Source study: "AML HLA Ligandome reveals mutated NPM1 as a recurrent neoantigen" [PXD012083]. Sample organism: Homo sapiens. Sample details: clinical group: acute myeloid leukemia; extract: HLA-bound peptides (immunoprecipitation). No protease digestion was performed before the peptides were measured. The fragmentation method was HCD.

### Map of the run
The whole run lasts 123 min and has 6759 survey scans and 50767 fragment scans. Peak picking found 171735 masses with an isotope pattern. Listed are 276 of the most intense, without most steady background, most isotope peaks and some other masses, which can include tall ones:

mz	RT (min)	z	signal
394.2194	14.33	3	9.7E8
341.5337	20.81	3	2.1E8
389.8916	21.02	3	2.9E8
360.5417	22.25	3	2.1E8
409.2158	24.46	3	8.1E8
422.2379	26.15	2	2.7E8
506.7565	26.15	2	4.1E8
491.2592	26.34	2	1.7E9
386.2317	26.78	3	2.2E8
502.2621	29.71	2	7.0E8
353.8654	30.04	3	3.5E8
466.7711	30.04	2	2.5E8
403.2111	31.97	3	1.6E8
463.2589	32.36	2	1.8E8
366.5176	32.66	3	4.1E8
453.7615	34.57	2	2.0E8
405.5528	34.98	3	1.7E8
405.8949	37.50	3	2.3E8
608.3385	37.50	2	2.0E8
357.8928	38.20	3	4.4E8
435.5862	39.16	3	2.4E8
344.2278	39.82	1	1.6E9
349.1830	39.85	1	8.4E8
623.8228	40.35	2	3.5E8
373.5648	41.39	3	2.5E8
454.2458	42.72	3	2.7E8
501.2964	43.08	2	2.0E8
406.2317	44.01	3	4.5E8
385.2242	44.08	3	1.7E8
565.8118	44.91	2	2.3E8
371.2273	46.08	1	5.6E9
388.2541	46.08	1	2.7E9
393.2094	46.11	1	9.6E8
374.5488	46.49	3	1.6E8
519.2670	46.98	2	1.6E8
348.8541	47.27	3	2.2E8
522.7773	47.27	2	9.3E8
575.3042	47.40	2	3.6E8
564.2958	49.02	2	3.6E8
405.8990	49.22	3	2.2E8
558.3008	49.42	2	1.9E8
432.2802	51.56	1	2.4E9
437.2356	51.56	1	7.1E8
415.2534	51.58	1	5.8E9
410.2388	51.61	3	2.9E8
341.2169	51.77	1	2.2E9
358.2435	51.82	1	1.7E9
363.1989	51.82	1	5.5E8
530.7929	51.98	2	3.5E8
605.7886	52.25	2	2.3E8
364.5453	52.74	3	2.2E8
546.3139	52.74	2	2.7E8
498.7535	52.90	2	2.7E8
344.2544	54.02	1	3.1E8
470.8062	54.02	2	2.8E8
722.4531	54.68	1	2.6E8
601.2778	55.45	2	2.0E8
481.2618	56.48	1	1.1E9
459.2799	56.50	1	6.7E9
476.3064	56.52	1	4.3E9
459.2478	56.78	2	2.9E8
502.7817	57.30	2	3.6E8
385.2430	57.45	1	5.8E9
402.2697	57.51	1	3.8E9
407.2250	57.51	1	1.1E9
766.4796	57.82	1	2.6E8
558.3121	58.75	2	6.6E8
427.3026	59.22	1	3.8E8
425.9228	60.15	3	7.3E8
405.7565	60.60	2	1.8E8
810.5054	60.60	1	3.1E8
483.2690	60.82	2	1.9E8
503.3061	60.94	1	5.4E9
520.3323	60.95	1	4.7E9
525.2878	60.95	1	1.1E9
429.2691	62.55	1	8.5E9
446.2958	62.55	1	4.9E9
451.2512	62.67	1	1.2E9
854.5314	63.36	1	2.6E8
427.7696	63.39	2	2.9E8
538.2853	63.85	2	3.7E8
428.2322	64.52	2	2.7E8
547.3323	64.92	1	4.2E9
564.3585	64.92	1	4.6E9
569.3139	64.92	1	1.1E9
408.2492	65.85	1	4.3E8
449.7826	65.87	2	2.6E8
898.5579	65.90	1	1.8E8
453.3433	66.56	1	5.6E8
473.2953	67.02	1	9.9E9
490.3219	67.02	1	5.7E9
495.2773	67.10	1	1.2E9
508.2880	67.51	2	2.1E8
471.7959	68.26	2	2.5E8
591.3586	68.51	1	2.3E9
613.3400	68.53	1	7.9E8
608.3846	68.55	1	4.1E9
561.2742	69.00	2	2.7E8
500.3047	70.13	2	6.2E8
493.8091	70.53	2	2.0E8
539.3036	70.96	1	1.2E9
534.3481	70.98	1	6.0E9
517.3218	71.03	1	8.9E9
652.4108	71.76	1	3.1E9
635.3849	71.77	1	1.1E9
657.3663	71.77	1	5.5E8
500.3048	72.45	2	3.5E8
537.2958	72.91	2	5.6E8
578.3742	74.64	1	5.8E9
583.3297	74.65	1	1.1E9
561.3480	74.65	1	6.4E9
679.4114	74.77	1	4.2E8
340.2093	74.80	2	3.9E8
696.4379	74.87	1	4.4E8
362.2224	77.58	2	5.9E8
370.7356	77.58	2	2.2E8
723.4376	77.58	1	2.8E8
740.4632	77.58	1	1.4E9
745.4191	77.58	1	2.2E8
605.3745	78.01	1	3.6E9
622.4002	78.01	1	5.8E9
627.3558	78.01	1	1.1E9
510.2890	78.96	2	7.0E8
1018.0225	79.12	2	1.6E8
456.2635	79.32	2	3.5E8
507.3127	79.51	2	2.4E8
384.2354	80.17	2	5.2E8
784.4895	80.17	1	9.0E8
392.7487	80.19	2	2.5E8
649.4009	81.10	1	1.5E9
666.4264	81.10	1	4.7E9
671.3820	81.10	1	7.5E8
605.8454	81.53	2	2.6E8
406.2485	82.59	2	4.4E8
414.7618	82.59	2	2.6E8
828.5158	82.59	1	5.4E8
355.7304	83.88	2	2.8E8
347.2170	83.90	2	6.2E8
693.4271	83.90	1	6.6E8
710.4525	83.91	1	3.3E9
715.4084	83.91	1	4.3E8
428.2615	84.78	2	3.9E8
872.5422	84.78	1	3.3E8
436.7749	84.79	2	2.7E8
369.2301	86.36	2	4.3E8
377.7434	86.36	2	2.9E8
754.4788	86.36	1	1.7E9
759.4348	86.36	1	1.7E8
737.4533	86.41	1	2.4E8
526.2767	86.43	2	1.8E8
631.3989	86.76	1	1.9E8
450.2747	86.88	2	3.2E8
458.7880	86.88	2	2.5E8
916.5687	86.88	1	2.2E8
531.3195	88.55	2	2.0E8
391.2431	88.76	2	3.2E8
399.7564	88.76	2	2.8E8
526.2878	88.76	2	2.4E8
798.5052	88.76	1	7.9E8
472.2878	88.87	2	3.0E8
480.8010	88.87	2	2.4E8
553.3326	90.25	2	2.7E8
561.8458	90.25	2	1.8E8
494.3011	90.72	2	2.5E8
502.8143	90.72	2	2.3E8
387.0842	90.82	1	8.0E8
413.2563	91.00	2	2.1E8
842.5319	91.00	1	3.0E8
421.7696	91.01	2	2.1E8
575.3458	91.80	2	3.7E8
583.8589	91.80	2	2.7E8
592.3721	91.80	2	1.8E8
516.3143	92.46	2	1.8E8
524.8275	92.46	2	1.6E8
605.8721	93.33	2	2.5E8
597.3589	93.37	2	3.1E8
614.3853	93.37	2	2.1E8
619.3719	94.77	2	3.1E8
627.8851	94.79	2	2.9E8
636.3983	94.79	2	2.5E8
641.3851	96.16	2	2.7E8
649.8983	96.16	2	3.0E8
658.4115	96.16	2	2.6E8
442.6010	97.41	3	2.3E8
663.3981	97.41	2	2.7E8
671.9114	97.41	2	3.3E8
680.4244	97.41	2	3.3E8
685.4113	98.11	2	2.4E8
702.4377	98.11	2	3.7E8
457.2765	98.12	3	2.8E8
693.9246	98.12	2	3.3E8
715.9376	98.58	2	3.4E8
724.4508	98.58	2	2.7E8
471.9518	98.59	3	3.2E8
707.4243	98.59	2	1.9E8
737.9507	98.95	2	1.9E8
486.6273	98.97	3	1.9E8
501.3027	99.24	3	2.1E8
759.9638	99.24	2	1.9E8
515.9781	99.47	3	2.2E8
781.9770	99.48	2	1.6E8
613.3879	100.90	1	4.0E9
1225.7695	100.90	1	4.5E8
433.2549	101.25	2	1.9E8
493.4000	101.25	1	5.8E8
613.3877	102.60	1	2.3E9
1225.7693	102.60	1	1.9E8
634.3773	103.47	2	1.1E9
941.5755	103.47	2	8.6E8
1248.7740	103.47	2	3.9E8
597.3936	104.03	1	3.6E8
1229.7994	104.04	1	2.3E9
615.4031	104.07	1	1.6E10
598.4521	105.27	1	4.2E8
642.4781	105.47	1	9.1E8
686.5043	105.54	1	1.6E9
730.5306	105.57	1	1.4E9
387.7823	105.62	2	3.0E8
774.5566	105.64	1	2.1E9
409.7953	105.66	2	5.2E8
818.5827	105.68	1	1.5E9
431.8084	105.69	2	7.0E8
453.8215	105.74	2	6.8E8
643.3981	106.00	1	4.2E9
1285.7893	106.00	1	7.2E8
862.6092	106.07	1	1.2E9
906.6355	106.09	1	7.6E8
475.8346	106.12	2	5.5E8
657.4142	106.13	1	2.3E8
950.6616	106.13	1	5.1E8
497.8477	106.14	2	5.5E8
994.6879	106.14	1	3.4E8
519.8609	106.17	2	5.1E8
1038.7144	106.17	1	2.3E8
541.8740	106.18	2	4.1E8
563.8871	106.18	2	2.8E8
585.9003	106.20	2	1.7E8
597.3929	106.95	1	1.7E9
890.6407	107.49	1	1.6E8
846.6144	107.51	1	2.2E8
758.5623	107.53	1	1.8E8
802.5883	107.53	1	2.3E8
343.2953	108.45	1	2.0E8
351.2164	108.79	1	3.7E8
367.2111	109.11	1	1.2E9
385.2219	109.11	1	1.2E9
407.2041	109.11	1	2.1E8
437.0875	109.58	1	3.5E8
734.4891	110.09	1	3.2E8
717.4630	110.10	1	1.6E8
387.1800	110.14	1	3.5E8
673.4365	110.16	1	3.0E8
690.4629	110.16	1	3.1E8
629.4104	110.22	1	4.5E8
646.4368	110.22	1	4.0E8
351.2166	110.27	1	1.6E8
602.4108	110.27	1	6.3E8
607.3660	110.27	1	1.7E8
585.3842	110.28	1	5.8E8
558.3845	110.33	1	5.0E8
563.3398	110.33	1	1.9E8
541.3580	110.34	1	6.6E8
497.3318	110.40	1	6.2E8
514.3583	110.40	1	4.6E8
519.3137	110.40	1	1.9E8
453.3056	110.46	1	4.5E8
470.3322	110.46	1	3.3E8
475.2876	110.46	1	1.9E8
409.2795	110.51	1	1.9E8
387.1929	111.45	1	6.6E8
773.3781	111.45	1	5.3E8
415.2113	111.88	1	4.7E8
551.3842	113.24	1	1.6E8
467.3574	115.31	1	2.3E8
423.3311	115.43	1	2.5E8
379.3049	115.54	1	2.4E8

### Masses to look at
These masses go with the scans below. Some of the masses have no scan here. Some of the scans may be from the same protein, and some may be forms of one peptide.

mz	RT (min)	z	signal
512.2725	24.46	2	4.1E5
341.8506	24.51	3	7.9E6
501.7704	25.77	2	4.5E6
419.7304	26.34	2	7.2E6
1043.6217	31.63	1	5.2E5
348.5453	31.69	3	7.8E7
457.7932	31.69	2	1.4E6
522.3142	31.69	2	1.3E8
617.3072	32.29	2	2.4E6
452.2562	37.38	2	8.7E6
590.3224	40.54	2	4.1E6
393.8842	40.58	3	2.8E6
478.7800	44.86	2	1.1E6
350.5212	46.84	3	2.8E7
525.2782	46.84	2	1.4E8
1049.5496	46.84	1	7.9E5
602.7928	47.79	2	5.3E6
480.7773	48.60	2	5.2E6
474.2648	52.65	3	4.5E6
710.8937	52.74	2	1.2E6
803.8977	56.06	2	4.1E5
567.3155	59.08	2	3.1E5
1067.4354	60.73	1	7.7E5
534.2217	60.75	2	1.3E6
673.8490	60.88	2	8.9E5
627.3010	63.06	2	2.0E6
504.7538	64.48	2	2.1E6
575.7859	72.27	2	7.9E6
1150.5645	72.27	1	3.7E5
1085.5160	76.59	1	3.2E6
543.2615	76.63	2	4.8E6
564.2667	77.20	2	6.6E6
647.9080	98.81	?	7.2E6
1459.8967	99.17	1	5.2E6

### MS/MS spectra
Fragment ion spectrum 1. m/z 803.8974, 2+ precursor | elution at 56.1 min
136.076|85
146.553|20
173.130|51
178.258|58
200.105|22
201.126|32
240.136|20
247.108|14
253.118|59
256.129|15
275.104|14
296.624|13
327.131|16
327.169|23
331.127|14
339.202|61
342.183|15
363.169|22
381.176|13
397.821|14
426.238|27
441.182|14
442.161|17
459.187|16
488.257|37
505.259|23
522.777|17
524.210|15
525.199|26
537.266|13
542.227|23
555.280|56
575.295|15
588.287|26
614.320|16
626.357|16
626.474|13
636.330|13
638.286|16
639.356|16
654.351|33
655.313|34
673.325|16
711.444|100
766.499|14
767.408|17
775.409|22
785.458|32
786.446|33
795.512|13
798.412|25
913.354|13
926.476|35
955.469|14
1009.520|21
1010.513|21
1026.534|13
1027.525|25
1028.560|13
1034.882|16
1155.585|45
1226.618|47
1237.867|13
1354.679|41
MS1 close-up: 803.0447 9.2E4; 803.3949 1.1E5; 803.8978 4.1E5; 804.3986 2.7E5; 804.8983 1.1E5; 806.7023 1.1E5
Possible sequences:
- SIYSHPIQTQAQYA: high
From: La-related protein 4 (LARP4, Q71RC2)
Assignments:
  136.076 Imm-Y
  339.202 PIQ internal
  253.118 y2
  173.130 a2
  1226.618 b11
  1155.585 b10
  1354.679 b12
  926.476 b8
  201.126 b2
  588.287 b5
  798.412 b7
  1027.525 b9
  505.259 b9-H2O^2+
  363.169 y3-H2O
  1010.513 b9-NH3
  1009.520 b9-H2O
  381.176 y3

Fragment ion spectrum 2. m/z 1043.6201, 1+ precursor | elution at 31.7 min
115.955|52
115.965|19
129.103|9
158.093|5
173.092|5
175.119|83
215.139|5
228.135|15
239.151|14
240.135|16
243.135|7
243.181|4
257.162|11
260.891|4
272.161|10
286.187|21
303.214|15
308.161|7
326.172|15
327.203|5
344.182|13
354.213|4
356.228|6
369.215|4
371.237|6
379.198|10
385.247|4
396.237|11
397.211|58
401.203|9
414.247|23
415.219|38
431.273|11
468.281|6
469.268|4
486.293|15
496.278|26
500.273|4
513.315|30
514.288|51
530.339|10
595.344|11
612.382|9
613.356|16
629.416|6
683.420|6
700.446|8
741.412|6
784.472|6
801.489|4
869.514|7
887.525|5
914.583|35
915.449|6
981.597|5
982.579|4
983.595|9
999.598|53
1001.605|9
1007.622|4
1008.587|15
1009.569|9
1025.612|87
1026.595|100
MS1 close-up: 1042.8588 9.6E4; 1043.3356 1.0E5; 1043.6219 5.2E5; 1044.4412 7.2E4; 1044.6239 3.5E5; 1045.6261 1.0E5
Possible sequences:
- ELTAVVQKR: high
From: Small ribosomal subunit protein uS3 (RPS3, P23396)
Assignments:
  1026.595 precursor-NH3
  1025.612 precursor-H2O
  175.119 y1
  397.211 b4-H2O
  514.288 b5
  415.219 b4
  914.583 y8
  513.315 y4-NH3
  496.278 b5-H2O
  613.356 b6
  486.293 a5
  228.135 VQ internal
  303.214 y2
  344.182 b3
  257.162 QK internal
  595.344 b6-H2O
  431.273 y3
  272.161 TAV internal
  530.339 y4
  612.382 y5-NH3
  700.446 y6
  243.135 b2
  869.514 b8
  356.228 VQK internal
  683.420 y6-NH3
  741.412 b7
  629.416 y5
  784.472 y7-NH3
  173.092 TA internal
  215.139 a2
  327.203 VVQ internal
  801.489 y7
  385.247 LTAV internal

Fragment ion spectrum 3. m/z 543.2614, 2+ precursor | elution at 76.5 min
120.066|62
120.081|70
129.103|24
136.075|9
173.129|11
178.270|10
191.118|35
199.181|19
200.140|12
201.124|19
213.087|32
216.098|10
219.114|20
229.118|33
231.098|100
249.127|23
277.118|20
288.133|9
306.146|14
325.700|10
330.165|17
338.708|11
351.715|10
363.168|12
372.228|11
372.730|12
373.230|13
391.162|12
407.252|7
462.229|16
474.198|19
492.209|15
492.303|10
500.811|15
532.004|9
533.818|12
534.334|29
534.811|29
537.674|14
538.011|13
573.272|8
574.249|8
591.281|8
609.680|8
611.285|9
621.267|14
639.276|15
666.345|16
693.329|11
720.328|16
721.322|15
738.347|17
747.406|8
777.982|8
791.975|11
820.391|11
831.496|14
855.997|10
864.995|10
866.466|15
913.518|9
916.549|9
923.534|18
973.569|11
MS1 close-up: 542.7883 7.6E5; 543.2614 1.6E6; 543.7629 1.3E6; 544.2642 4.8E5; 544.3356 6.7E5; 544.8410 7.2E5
Possible sequences:
- FENTFVVET: high
From: Integral membrane protein 2C (ITM2C, Q9NQX7)
Assignments:
  231.098 y2-H2O
  120.081 Imm-F
  120.066 y1
  249.127 a2
  277.118 b2
  474.198 b4-H2O
  330.165 y3-H2O
  738.347 b6
  639.276 b5
  721.322 b6-NH3
  492.209 b4
  621.267 b5-H2O
  391.162 b3
  363.168 a3
  820.391 b7-NH3
  611.285 a5

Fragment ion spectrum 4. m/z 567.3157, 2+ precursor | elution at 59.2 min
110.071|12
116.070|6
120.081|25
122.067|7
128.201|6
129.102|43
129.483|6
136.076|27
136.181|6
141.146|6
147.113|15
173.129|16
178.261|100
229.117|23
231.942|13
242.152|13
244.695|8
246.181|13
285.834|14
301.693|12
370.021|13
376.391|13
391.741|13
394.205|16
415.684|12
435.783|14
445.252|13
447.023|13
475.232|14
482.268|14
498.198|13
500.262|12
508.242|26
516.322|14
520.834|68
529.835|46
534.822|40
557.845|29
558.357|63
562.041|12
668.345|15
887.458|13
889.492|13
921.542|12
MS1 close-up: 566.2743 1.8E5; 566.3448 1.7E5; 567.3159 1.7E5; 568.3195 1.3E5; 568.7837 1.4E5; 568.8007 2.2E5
Possible sequences: unassigned

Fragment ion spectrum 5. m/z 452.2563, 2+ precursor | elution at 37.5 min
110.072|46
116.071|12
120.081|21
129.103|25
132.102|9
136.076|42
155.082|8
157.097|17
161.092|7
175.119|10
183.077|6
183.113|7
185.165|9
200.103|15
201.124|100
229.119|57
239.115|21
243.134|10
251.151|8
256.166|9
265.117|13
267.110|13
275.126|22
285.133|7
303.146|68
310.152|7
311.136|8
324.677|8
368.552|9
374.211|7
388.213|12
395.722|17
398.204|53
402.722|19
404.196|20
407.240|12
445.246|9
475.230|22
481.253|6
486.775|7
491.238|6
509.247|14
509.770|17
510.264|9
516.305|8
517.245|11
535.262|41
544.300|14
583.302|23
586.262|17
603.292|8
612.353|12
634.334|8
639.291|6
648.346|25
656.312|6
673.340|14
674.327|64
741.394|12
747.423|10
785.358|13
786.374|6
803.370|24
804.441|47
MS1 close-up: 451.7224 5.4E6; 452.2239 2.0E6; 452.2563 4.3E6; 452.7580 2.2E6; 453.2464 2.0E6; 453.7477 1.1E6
Possible sequences:
- VGVIHHEL: high
From: Mediator of RNA polymerase II transcription subunit 13-like (MED13L, Q71F56)
Assignments:
  398.204 y3
  804.441 y7
  110.072 Imm-H
  535.262 y4
  129.103 a2
  648.346 y5
  402.722 y7^2+
  157.097 b2
  407.240 GVIH internal
  388.213 IHH internal
  747.423 y6
  243.134 y2-H2O
  256.166 b3
  132.102 y1
  324.677 y5^2+
  374.211 y6^2+

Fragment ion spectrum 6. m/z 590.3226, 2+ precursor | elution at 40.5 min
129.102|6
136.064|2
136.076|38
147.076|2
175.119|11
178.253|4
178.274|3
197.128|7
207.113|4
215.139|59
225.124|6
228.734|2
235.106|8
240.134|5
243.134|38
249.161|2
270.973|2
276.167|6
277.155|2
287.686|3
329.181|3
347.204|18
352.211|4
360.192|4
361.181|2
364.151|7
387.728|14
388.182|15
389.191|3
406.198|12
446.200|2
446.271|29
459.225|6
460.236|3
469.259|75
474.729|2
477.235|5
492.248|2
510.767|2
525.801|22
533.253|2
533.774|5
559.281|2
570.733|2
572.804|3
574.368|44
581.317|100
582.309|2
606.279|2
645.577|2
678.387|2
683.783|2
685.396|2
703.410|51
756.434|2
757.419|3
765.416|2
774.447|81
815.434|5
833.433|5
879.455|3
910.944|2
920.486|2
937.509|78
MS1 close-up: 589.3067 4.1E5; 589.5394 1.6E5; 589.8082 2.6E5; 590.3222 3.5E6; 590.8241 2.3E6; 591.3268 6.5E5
Possible sequences:
- ELYAEKVATR: high
From: Small ribosomal subunit protein uS3 (RPS3, P23396)
Assignments:
  581.317 precursor-H2O^2+
  774.447 y7
  937.509 y8
  469.259 y8^2+
  215.139 a2
  703.410 y6
  574.368 y5
  136.076 Imm-Y
  243.134 b2
  446.271 y4
  525.801 y9^2+
  347.204 y3
  387.728 y7^2+
  406.198 b3
  175.119 y1
  235.106 YA internal
  364.151 YAE internal
  459.225 b4-H2O
  225.124 b2-H2O
  276.167 y2
  477.235 b4
  815.434 b7-H2O
  833.433 b7
  352.211 y6^2+
  207.113 YA-CO internal
  757.419 y7-NH3
  329.181 AEK internal
  287.686 y5^2+
  920.486 y8-NH3
  492.248 YAEK internal
  277.155 LY internal
  685.396 y6-H2O
  249.161 LY-CO internal
  606.279 b5
  756.434 y7-H2O

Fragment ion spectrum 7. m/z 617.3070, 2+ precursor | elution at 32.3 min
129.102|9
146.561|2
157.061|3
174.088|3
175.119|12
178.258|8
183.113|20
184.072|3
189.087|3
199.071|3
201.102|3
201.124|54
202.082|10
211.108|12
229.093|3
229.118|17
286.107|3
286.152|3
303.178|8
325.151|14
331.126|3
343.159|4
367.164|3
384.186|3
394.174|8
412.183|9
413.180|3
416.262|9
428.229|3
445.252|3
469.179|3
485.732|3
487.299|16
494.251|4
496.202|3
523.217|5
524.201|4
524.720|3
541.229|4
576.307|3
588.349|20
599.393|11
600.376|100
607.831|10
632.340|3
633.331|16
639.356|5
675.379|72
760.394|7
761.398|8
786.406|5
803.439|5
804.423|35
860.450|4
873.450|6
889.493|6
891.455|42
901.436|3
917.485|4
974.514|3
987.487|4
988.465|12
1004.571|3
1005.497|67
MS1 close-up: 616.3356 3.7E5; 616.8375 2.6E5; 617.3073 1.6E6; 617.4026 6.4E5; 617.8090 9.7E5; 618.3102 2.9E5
Possible sequences:
- EVNSESTALQR: high
From: Mediator of RNA polymerase II transcription subunit 13-like (MED13L, Q71F56)
Assignments:
  675.379 y6
  1005.497 y9
  201.124 a2
  891.455 y8
  804.423 y7
  588.349 y5
  229.118 b2
  487.299 y4
  325.151 b3-H2O
  988.465 y9-NH3
  211.108 b2-H2O
  175.119 y1
  202.082 NS internal
  416.262 y3
  412.183 b4-H2O
  303.178 y2
  873.450 y8-H2O
  786.406 y7-H2O
  987.487 y9-H2O
  494.251 y9-H2O^2+
  343.159 b3
  541.229 b5-H2O
  174.088 NS-CO internal
  331.126 NSE internal
  286.152 y2-NH3
  184.072 NS-H2O internal
  189.087 ST internal

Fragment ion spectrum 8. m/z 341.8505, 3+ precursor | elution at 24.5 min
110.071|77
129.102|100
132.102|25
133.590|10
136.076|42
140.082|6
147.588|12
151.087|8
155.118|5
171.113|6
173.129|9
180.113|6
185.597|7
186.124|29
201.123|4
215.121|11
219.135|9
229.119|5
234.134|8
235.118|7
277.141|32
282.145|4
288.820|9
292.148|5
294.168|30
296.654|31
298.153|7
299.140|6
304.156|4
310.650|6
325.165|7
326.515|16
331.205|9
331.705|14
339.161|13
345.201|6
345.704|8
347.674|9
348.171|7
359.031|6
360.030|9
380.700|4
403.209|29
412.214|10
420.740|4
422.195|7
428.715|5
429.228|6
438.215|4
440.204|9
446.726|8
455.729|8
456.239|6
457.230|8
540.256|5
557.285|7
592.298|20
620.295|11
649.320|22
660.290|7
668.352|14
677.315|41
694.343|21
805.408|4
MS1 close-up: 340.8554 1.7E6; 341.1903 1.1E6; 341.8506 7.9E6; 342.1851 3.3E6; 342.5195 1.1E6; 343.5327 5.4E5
Possible sequences:
- HRYYGKSL: high
From: Dipeptidyl peptidase 2 (DPP7, Q9UHL4)
Assignments:
  110.071 Imm-H
  136.076 Imm-Y
  677.315 b5
  277.141 b2-NH3
  294.168 b2
  403.209 b6^2+
  186.124 GK internal
  132.102 y1
  649.320 a5
  592.298 a4
  339.161 b5^2+
  147.588 b2^2+
  620.295 b4
  219.135 y2
  440.204 b3-NH3
  457.230 b3
  446.726 b7^2+
  660.290 b5-NH3
  310.650 b4^2+
  540.256 RYYG internal
  229.119 b3^2+
  438.215 b7-NH3^2+
  201.123 y2-H2O
  805.408 b6

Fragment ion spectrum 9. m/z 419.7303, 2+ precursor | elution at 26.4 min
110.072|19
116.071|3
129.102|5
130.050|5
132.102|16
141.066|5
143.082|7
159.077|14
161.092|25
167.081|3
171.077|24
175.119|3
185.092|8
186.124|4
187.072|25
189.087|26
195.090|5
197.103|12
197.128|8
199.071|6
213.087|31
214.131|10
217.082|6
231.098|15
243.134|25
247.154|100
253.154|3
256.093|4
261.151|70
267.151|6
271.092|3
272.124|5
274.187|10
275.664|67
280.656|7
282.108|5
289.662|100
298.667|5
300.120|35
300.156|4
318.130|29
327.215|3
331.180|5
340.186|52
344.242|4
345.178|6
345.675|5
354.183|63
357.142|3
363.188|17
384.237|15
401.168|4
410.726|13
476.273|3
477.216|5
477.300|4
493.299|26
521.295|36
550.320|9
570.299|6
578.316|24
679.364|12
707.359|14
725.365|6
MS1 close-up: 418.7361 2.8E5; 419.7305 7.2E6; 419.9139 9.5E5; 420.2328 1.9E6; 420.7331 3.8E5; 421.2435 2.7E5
Possible sequences:
- GRLGHGEL: medium
- GRIGHGEL: very low
These differ only by I and L, which have the same mass.
From: Mediator of RNA polymerase II transcription subunit 13-like (MED13L, Q71F56) (or a close relative)
Assignments, taking the likeliest candidate:
  289.662 b6^2+
  261.151 b5^2+
  354.183 b7^2+
  521.295 b5
  493.299 a5
  243.134 y2-H2O
  187.072 GE internal
  578.316 b6
  110.072 Imm-H
  132.102 y1
  384.237 b4
  159.077 GE-CO internal
  707.359 b7
  410.726 precursor-H2O^2+
  679.364 a7
  197.103 b2-NH3
  214.131 b2
  550.320 a6
  280.656 b6-H2O^2+
  345.178 b7-H2O^2+
  300.156 y3-H2O
  327.215 b3

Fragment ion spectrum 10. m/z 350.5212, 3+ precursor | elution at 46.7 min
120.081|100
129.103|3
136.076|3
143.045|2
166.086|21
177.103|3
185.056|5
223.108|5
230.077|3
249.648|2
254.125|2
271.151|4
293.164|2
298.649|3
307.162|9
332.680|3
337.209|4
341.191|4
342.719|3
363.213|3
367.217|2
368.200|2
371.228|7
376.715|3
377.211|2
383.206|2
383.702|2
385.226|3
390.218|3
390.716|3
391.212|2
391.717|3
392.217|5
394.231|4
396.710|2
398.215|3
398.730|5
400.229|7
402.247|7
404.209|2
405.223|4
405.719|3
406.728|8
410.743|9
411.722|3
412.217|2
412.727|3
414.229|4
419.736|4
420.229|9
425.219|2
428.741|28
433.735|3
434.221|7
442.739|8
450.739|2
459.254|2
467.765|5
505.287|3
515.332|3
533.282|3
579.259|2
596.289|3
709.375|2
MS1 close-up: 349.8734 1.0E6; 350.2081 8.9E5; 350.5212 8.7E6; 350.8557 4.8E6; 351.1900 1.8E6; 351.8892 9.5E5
Possible sequences:
- DNARRLTGF: high
From: Glutamine synthetase (GLUL, P15104)
Assignments:
  120.081 Imm-F
  166.086 y1
  410.743 y7^2+
  307.162 b5^2+
  442.739 b8^2+
  434.221 b8-NH3^2+
  223.108 y2
  467.765 y8^2+
  414.229 b7^2+
  405.223 b7-H2O^2+
  405.719 b7-NH3^2+
  230.077 b2
  596.289 b5-NH3
  433.735 b8-H2O^2+
  298.649 b5-NH3^2+
  459.254 y8-NH3^2+
  709.375 b6-NH3

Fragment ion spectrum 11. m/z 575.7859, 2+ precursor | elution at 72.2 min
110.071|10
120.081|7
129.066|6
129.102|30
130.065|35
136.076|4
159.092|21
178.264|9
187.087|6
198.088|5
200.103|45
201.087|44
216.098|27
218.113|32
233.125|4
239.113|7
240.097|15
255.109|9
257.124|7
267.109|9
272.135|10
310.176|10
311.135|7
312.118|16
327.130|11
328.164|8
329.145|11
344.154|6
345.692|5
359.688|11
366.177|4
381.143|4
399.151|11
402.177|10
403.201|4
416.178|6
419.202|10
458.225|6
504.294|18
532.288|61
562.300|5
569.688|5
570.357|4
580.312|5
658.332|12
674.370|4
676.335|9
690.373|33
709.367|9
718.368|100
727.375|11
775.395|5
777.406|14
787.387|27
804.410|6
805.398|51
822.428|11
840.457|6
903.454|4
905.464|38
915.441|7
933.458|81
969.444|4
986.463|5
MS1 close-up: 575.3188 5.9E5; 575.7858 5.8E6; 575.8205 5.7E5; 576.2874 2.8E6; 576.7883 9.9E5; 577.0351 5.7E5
Possible sequences:
- DRFLWSQQA: high
From: BLOC-2 complex member HPS5 (HPS5, Q9UPZ3)
Assignments:
  718.368 b5
  933.458 b7
  532.288 b4
  805.398 b6
  200.103 y2-H2O
  201.087 y2-NH3
  905.464 a7
  690.373 a5
  218.113 y2
  787.387 b6-H2O
  216.098 SQ internal
  159.092 Imm-W
  504.294 a4
  777.406 a6
  329.145 y3-NH3
  359.688 b5^2+
  272.135 b2
  419.202 b3
  402.177 b3-NH3
  255.109 b2-NH3
  328.164 y3-H2O
  120.081 Imm-F
  257.124 QQ internal
  915.441 b7-H2O
  344.154 SQQ internal
  458.225 b7-H2O^2+
  416.178 y4-NH3
  198.088 SQ-H2O internal
  403.201 b6^2+
Probably co-isolated: HEVLTFIKY (2+, m/z 575.32): b2 267.109, y2 310.176, b3 366.177, b5 580.312, b6 727.375, b7 840.457

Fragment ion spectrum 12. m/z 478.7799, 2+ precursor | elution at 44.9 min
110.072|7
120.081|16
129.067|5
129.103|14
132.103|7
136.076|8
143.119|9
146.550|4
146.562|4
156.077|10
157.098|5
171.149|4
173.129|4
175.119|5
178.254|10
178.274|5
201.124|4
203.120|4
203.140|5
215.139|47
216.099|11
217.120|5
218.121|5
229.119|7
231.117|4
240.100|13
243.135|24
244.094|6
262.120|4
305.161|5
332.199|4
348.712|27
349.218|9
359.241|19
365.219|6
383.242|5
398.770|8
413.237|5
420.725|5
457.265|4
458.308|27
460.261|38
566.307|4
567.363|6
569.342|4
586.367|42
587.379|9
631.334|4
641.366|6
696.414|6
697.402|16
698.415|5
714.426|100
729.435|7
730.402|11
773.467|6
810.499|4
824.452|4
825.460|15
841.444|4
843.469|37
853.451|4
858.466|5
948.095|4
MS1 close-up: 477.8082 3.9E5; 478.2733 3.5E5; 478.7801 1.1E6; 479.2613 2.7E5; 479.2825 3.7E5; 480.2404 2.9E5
Possible sequences:
- LEQQVRAL: high
From: Protein max (MAX, P61244)
Assignments:
  714.426 y6
  215.139 a2
  586.367 y5
  843.469 y7
  458.308 y4
  243.135 b2
  359.241 y3
  697.402 y6-NH3
  825.460 b7
  132.103 y1
  413.237 b7^2+
  203.140 y2
  569.342 y5-NH3

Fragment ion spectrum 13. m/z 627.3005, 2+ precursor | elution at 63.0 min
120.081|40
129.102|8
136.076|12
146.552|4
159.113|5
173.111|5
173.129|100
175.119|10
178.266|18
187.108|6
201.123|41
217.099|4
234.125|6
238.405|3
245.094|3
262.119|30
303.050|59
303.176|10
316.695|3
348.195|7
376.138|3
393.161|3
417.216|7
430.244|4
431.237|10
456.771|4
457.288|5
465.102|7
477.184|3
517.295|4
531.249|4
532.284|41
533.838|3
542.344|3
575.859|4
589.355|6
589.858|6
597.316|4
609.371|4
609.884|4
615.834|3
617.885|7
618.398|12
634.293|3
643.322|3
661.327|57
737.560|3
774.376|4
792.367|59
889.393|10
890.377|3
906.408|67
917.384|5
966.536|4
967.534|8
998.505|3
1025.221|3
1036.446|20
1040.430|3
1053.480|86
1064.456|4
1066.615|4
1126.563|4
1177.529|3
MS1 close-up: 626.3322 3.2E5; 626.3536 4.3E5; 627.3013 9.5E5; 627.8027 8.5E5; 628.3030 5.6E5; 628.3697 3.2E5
Possible sequences:
- SIFNMETQQR: high
From: Striatin (STRN, O43815)
Assignments:
  173.129 a2
  1053.480 y8
  906.408 y7
  792.367 y6
  661.327 y5
  532.284 y4
  201.123 b2
  120.081 Imm-F
  262.119 FN internal
  1036.446 y8-NH3
  175.119 y1
  303.176 y2
  431.237 y3
  348.195 b3
  234.125 FN-CO internal
  643.322 y5-H2O
  393.161 FNM internal

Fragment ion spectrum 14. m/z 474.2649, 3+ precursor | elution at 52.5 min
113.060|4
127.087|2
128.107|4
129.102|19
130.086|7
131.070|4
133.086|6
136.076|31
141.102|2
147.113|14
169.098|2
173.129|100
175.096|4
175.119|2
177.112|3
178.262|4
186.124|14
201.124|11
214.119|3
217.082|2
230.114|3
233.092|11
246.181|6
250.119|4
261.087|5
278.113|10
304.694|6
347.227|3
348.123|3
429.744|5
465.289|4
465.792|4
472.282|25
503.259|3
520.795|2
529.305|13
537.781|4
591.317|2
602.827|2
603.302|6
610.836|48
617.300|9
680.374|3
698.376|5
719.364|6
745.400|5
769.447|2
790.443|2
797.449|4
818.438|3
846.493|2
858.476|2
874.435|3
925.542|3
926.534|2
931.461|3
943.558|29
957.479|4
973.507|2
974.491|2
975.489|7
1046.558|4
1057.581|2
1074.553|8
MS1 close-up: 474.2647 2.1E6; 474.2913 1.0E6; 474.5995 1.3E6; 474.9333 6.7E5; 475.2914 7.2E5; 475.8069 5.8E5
Possible sequences:
- SIYNPERTITVK: high
From: Insulin-like growth factor 2 mRNA-binding protein 2 (IGF2BP2, Q9Y6M1)
Assignments:
  173.129 a2
  610.836 y10^2+
  136.076 Imm-Y
  943.558 y8
  472.282 y8^2+
  129.102 y1-H2O
  147.113 y1
  529.305 y9^2+
  201.124 b2
  278.113 YN internal
  1074.553 b9
  130.086 y1-NH3
  246.181 y2
  537.781 b9^2+
  1046.558 a9
  250.119 YN-CO internal
  347.227 y3
  925.542 y8-H2O
  846.493 y7
  520.795 y9-NH3^2+
  926.534 y8-NH3
Probably co-isolated: NVMTDLKNAQER (3+, m/z 473.57): y1 175.119, b2 214.119, y4 503.259, y5 617.300, y6 745.400, y7 858.476, y8 973.507

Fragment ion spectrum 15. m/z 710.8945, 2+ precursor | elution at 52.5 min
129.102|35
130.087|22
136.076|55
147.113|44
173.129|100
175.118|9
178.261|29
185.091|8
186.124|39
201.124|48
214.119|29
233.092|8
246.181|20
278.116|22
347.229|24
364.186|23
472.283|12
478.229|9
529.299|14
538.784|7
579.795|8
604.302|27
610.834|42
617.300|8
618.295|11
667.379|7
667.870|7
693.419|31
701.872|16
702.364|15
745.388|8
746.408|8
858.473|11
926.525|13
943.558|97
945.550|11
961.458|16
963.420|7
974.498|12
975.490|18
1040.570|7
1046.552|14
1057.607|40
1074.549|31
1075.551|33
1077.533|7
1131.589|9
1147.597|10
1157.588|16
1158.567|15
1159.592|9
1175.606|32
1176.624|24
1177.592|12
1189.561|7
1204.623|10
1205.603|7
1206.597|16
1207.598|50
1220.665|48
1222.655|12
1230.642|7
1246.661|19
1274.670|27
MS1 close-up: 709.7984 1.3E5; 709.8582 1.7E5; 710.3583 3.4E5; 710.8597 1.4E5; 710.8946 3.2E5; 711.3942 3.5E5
Same neutral mass as scan 14, in a different charge state and at about the same time. Shared peaks include that scan's b9, y1, y2, y3, y8, y8^2+, y9^2+ and y10^2+.
Possible sequences:
- SIYNPERTITVK: high
From: Insulin-like growth factor 2 mRNA-binding protein 2 (IGF2BP2, Q9Y6M1)
Assignments:
  173.129 a2
  943.558 y8
  136.076 Imm-Y
  201.124 b2
  1220.665 y10
  147.113 y1
  610.834 y10^2+
  1057.607 y9
  129.102 y1-H2O
  1075.551 b9 13C
  1175.606 b10
  1074.549 b9
  1274.670 b11
  347.229 y3
  364.186 b3
  278.116 YN internal
  130.087 y1-NH3
  246.181 y2
  1157.588 b10-H2O
  529.299 y9^2+
  926.525 y8-NH3
  472.283 y8^2+
  478.229 b4
  579.795 b10-NH3^2+
  667.379 y11^2+
  1040.570 y9-NH3

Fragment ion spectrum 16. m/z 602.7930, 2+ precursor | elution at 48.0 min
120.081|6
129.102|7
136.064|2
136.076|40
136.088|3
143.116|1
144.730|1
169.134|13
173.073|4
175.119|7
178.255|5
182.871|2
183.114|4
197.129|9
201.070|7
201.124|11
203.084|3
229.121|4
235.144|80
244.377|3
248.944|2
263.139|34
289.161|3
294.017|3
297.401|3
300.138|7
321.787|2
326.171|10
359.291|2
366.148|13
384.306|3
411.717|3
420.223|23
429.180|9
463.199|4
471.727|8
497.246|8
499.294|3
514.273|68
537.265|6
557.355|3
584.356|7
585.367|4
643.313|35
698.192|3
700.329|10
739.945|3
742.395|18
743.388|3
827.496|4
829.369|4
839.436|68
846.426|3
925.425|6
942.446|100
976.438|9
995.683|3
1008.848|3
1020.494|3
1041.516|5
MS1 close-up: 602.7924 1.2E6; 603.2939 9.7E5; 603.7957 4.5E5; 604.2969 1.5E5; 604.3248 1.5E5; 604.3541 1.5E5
Possible sequences:
- YVCPVEPQNR: high
From: Phosphoserine aminotransferase (PSAT1, Q9Y617)
Assignments:
  942.446 y8
  235.144 a2
  839.436 y7
  514.273 y4
  136.076 Imm-Y
  643.313 y5
  263.139 b2
  420.223 y7^2+
  169.134 PV-CO internal
  366.148 b3
  326.171 PVE internal
  429.180 CPVE internal
  197.129 PV internal
  497.246 y4-NH3
  471.727 y8^2+
  300.138 VCP internal
  175.119 y1
  201.070 CP internal
  925.425 y8-NH3
  1041.516 y9
  173.073 CP-CO internal
  463.199 b4
  203.084 VC internal
  289.161 y2

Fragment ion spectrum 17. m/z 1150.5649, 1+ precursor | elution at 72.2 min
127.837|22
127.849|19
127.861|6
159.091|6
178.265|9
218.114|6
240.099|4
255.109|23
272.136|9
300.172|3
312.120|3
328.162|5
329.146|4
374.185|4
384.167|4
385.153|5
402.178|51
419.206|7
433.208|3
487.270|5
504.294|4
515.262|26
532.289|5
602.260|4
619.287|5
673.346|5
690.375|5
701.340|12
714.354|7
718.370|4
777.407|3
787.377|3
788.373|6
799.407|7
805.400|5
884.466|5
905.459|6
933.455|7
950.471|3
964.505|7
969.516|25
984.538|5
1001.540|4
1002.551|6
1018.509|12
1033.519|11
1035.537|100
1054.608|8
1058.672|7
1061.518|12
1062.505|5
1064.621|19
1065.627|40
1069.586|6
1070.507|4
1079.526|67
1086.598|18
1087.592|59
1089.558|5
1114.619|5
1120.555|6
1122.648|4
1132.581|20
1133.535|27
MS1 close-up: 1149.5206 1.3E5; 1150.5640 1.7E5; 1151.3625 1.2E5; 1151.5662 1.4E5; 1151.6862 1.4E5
The same neutral mass as scan 11, at another charge and at about the same time. The peaks in common include scan 11's b2, b3, b4, b5, b6, b7 and y2.
Possible sequences:
- DRFLWSQQA: high
From: BLOC-2 complex member HPS5 (HPS5, Q9UPZ3)
Assignments:
  1035.537 y8
  402.178 WSQ internal
  1133.535 precursor-NH3
  515.262 b4-NH3
  701.340 b5-NH3
  1061.518 b8
  1018.509 y8-NH3
  1033.519 a8
  272.136 b2
  419.206 b3
  933.455 b7
  714.354 y6-H2O
  159.091 Imm-W
  788.373 b6-NH3
  218.114 y2
  905.459 a7
  328.162 y3-H2O
  619.287 y5
  690.375 a5
  805.400 b6
  532.289 b4
  504.294 a4
  384.167 WSQ-H2O internal
  602.260 y5-NH3
  718.370 b5
  777.407 a6
  433.208 y4

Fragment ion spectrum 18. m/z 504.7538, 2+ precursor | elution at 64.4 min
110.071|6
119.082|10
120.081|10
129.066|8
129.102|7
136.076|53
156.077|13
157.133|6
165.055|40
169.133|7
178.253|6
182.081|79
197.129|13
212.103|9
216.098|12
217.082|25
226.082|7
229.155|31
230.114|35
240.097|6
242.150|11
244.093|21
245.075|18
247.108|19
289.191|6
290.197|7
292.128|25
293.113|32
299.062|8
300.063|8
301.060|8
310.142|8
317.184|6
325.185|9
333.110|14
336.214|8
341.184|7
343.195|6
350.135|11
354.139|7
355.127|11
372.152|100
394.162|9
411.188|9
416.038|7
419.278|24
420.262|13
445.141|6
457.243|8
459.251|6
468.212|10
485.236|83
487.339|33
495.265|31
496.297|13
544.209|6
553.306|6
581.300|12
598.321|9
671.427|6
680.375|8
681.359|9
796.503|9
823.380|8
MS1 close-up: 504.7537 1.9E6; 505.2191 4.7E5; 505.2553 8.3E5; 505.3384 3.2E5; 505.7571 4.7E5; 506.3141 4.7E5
Possible sequences:
- NEQLITQY: medium
- NEQLLTQY: very low
These differ only by I and L, which have the same mass.
From: C-Jun-amino-terminal kinase-interacting protein 4 (SPAG9, O60271) (or a close relative)
Assignments, taking the likeliest candidate:
  372.152 b3
  485.236 b4
  182.081 y1
  136.076 Imm-Y
  230.114 TQ internal
  293.113 y2-NH3
  292.128 y2-H2O
  244.093 b2
  581.300 b5-NH3
  216.098 a2
  355.127 b3-NH3
  242.150 QL internal
  468.212 b4-NH3
  394.162 y3-NH3
  411.188 y3
  212.103 TQ-H2O internal
  598.321 b5
  681.359 b6-H2O
  310.142 y2
  457.243 a4
  226.082 b2-H2O
  354.139 b3-H2O

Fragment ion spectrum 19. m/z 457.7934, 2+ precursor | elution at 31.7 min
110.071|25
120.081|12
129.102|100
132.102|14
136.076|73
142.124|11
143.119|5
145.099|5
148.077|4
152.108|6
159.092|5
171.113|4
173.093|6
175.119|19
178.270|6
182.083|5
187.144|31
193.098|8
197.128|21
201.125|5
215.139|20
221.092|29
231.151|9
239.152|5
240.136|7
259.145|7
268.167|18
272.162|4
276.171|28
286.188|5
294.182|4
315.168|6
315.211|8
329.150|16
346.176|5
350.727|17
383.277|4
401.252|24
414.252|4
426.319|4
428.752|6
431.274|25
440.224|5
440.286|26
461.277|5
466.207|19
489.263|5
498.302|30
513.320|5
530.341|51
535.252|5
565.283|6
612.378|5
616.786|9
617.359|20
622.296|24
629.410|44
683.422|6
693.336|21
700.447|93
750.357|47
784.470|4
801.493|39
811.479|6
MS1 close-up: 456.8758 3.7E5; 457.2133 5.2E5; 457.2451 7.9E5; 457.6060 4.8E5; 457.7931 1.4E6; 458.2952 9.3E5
Relative to scan 2, the neutral mass is about 129.04 Da lighter. Recurring here: scan 2's y1, y3, y4, y5, y6 and y7. Shifted by that mass: that scan's b3 to 215.139 (b2 here).
Possible sequences:
- LTAVVQKR: high
From: Small ribosomal subunit protein uS3 (RPS3, P23396)
Assignments:
  700.447 y6
  530.341 y4
  629.410 y5
  801.493 y7
  187.144 a2
  431.274 y3
  401.252 y7^2+
  197.128 b2-H2O
  215.139 b2
  175.119 y1
  268.167 b3-H2O
  350.727 y6^2+
  315.211 y5^2+
  173.093 TA internal
  683.422 y6-NH3
  143.119 AV-CO internal
  145.099 TA-CO internal
  513.320 y4-NH3
  286.188 y2-NH3
  272.162 TAV internal
  784.470 y7-NH3
  171.113 AV internal
Probably co-isolated: YGAGVCSTR (2+, m/z 457.21): b2 221.092, y4 466.207, y6 622.296, y7 693.336, y8 750.357

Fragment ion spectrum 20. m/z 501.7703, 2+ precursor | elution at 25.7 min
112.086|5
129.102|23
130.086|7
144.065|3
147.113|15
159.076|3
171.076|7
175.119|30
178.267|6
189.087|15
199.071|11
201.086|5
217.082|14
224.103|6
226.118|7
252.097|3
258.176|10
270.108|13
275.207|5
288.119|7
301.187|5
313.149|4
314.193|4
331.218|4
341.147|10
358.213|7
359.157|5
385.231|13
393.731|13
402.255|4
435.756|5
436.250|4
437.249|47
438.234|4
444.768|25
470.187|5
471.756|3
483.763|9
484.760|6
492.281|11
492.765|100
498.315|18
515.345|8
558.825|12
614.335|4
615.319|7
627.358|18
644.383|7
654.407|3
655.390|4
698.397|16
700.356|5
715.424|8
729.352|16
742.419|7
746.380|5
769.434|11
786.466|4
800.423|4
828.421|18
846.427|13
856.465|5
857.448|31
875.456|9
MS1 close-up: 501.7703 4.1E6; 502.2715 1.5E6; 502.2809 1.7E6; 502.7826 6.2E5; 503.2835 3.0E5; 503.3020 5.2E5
Possible sequences:
- ESAAELARR: high
From: Carbohydrate deacetylase (YDJC, A8MPS7)
Assignments:
  492.765 precursor-H2O^2+
  437.249 y8^2+
  175.119 y1
  828.421 b8
  627.358 y5-NH3
  498.315 y4-NH3
  698.397 y6-NH3
  189.087 a2
  217.082 b2
  393.731 y7^2+
  385.231 y3-NH3
  270.108 b3-H2O
  769.434 y7-NH3
  199.071 b2-H2O
  258.176 y4^2+
  341.147 b4-H2O
  515.345 y4
  715.424 y6
  288.119 b3
  644.383 y5
  358.213 y6^2+
  856.465 y8-NH3
  359.157 b4
  470.187 b5-H2O
  201.086 AE internal
  112.086 Imm-R-NH3
  402.255 y3
  786.466 y7
  800.423 a8
  314.193 y2-NH3
  331.218 y2
  159.076 SA internal

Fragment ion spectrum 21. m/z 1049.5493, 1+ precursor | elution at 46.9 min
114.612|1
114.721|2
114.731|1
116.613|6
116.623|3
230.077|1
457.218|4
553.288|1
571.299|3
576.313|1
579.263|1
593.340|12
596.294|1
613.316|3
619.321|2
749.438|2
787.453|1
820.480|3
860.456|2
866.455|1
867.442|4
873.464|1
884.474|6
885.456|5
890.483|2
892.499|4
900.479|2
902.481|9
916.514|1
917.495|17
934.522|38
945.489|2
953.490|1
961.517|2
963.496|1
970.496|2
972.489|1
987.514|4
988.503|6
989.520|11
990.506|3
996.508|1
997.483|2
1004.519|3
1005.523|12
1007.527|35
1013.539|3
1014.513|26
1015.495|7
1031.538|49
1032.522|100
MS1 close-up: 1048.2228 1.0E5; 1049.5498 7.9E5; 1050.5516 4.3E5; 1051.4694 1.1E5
Possible sequences:
- DNARRLTGF: high
From: Glutamine synthetase (GLUL, P15104)
Assignments:
  1032.522 precursor-NH3
  1031.538 precursor-H2O
  934.522 y8
  917.495 y8-NH3
  593.340 y5
  884.474 b8
  457.218 b4
  867.442 b8-NH3
  820.480 y7
  613.316 b5
  749.438 y6
  596.294 b5-NH3
  230.077 b2
  576.313 y5-NH3
  916.514 y8-H2O
  866.455 b8-H2O

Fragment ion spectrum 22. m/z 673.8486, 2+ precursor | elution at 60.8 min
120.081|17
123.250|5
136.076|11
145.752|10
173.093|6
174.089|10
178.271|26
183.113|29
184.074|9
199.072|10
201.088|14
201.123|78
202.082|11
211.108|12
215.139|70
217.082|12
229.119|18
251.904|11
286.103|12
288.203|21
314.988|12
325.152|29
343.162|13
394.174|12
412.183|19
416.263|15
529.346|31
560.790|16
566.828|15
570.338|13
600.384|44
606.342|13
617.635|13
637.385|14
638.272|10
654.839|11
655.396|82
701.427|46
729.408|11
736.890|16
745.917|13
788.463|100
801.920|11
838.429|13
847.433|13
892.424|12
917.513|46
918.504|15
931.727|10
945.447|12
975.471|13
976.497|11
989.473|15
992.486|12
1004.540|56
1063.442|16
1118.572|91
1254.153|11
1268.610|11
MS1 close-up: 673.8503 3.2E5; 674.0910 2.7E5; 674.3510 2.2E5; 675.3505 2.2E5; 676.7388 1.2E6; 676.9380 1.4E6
Relative to scan 7, the neutral mass is about 113.08 Da heavier. Recurring here: scan 7's b2 and b3. Moved by the same mass: that scan's y1 to 288.203 (y2 here), y2 to 416.263 (y3 here), y3 to 529.346 (y4 here), y4 to 600.384 (y5 here), y5 to 701.427 (y6 here).
Possible sequences:
- EVNSESTALQRL: high
From: Mediator of RNA polymerase II transcription subunit 13-like (MED13L, Q71F56)
Assignments:
  788.463 y7
  1118.572 y10
  201.123 a2
  1004.540 y9
  701.427 y6
  917.513 y8
  600.384 y5
  529.346 y4
  325.152 b3-H2O
  288.203 y2
  412.183 b4-H2O
  229.119 b2
  416.263 y3
  343.162 b3
  217.082 SE internal
  211.108 b2-H2O
  202.082 NS internal
  174.089 NS-CO internal
  199.072 SE-H2O internal
  184.074 NS-H2O internal
  173.093 TA internal

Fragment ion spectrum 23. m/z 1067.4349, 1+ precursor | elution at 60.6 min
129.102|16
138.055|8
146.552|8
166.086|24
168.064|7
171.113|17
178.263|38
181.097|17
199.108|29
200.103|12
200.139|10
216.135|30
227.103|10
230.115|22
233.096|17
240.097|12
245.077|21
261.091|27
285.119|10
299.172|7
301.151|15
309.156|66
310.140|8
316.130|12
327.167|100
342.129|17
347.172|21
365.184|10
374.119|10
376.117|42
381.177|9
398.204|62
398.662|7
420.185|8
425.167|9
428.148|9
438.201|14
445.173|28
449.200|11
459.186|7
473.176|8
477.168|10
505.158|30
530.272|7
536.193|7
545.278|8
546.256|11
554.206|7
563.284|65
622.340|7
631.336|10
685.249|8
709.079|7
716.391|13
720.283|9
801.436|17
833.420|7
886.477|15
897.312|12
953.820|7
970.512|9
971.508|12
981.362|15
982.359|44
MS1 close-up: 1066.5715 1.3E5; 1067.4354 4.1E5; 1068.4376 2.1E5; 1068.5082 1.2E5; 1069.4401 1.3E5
Possible sequences:
- MEDEPTQAF: high
From: Mediator of DNA damage checkpoint protein 1 (MDC1, Q14676)
Assignments:
  327.167 PTQ internal
  309.156 PTQ-H2O internal
  563.284 y5
  398.204 PTQA internal
  376.117 b3
  505.158 b4
  261.091 b2
  166.086 y1
  347.172 y3-H2O
  342.129 DEP internal
  233.096 a2
  301.151 TQA internal
  546.256 y5-NH3
  449.200 y4-NH3
  374.119 EDE internal
  477.168 a4
  365.184 y3
  545.278 y5-H2O
  685.249 b6-H2O

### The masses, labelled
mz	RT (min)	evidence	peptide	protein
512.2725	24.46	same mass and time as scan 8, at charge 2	HRYYGKSL	DPP7
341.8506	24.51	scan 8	HRYYGKSL	DPP7
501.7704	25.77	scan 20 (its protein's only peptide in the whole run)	ESAAELARR	YDJC (rests on one peptide)
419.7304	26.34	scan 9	GRLGHGEL (I or L uncertain)	MED13L (or a close relative)
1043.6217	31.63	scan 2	ELTAVVQKR	RPS3
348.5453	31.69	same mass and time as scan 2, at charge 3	ELTAVVQKR	RPS3
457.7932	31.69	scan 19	LTAVVQKR	RPS3
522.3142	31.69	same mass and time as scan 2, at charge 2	ELTAVVQKR	RPS3
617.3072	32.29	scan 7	EVNSESTALQR	MED13L
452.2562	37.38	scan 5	VGVIHHEL	MED13L
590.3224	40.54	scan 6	ELYAEKVATR	RPS3
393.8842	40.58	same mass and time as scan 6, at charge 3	ELYAEKVATR	RPS3
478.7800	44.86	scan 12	LEQQVRAL	MAX
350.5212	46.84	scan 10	DNARRLTGF	GLUL
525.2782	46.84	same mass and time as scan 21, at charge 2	DNARRLTGF	GLUL
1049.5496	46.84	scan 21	DNARRLTGF	GLUL
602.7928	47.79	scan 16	YVCPVEPQNR	PSAT1
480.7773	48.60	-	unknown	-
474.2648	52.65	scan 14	SIYNPERTITVK	IGF2BP2
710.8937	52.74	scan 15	SIYNPERTITVK	IGF2BP2
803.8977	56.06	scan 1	SIYSHPIQTQAQYA	LARP4
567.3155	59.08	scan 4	unknown	-
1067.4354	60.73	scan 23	MEDEPTQAF	MDC1
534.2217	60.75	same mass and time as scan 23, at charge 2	MEDEPTQAF	MDC1
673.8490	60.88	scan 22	EVNSESTALQRL	MED13L
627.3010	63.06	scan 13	SIFNMETQQR	STRN
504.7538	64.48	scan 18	NEQLITQY (I or L uncertain)	SPAG9 (or a close relative)
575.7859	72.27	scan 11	DRFLWSQQA	HPS5
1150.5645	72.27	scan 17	DRFLWSQQA	HPS5
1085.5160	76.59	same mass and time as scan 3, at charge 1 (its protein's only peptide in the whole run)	FENTFVVET	ITM2C (rests on one peptide)
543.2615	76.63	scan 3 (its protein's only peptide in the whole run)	FENTFVVET	ITM2C (rests on one peptide)
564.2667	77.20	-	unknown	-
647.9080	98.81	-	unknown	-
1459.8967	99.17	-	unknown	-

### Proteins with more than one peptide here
- Scans 2, 6 and 19: 3 peptides of Small ribosomal subunit protein uS3 (RPS3, P23396). These scans cover residues 68-76 and 85-94 of its 243 residues.
- Scans 5, 7, 9 and 22: 4 peptides of Mediator of RNA polymerase II transcription subunit 13-like (MED13L, Q71F56). These scans cover residues 95-102, 661-672 and 1902-1909 of its 2210 residues. 1 of the peptides could also come from a close relative.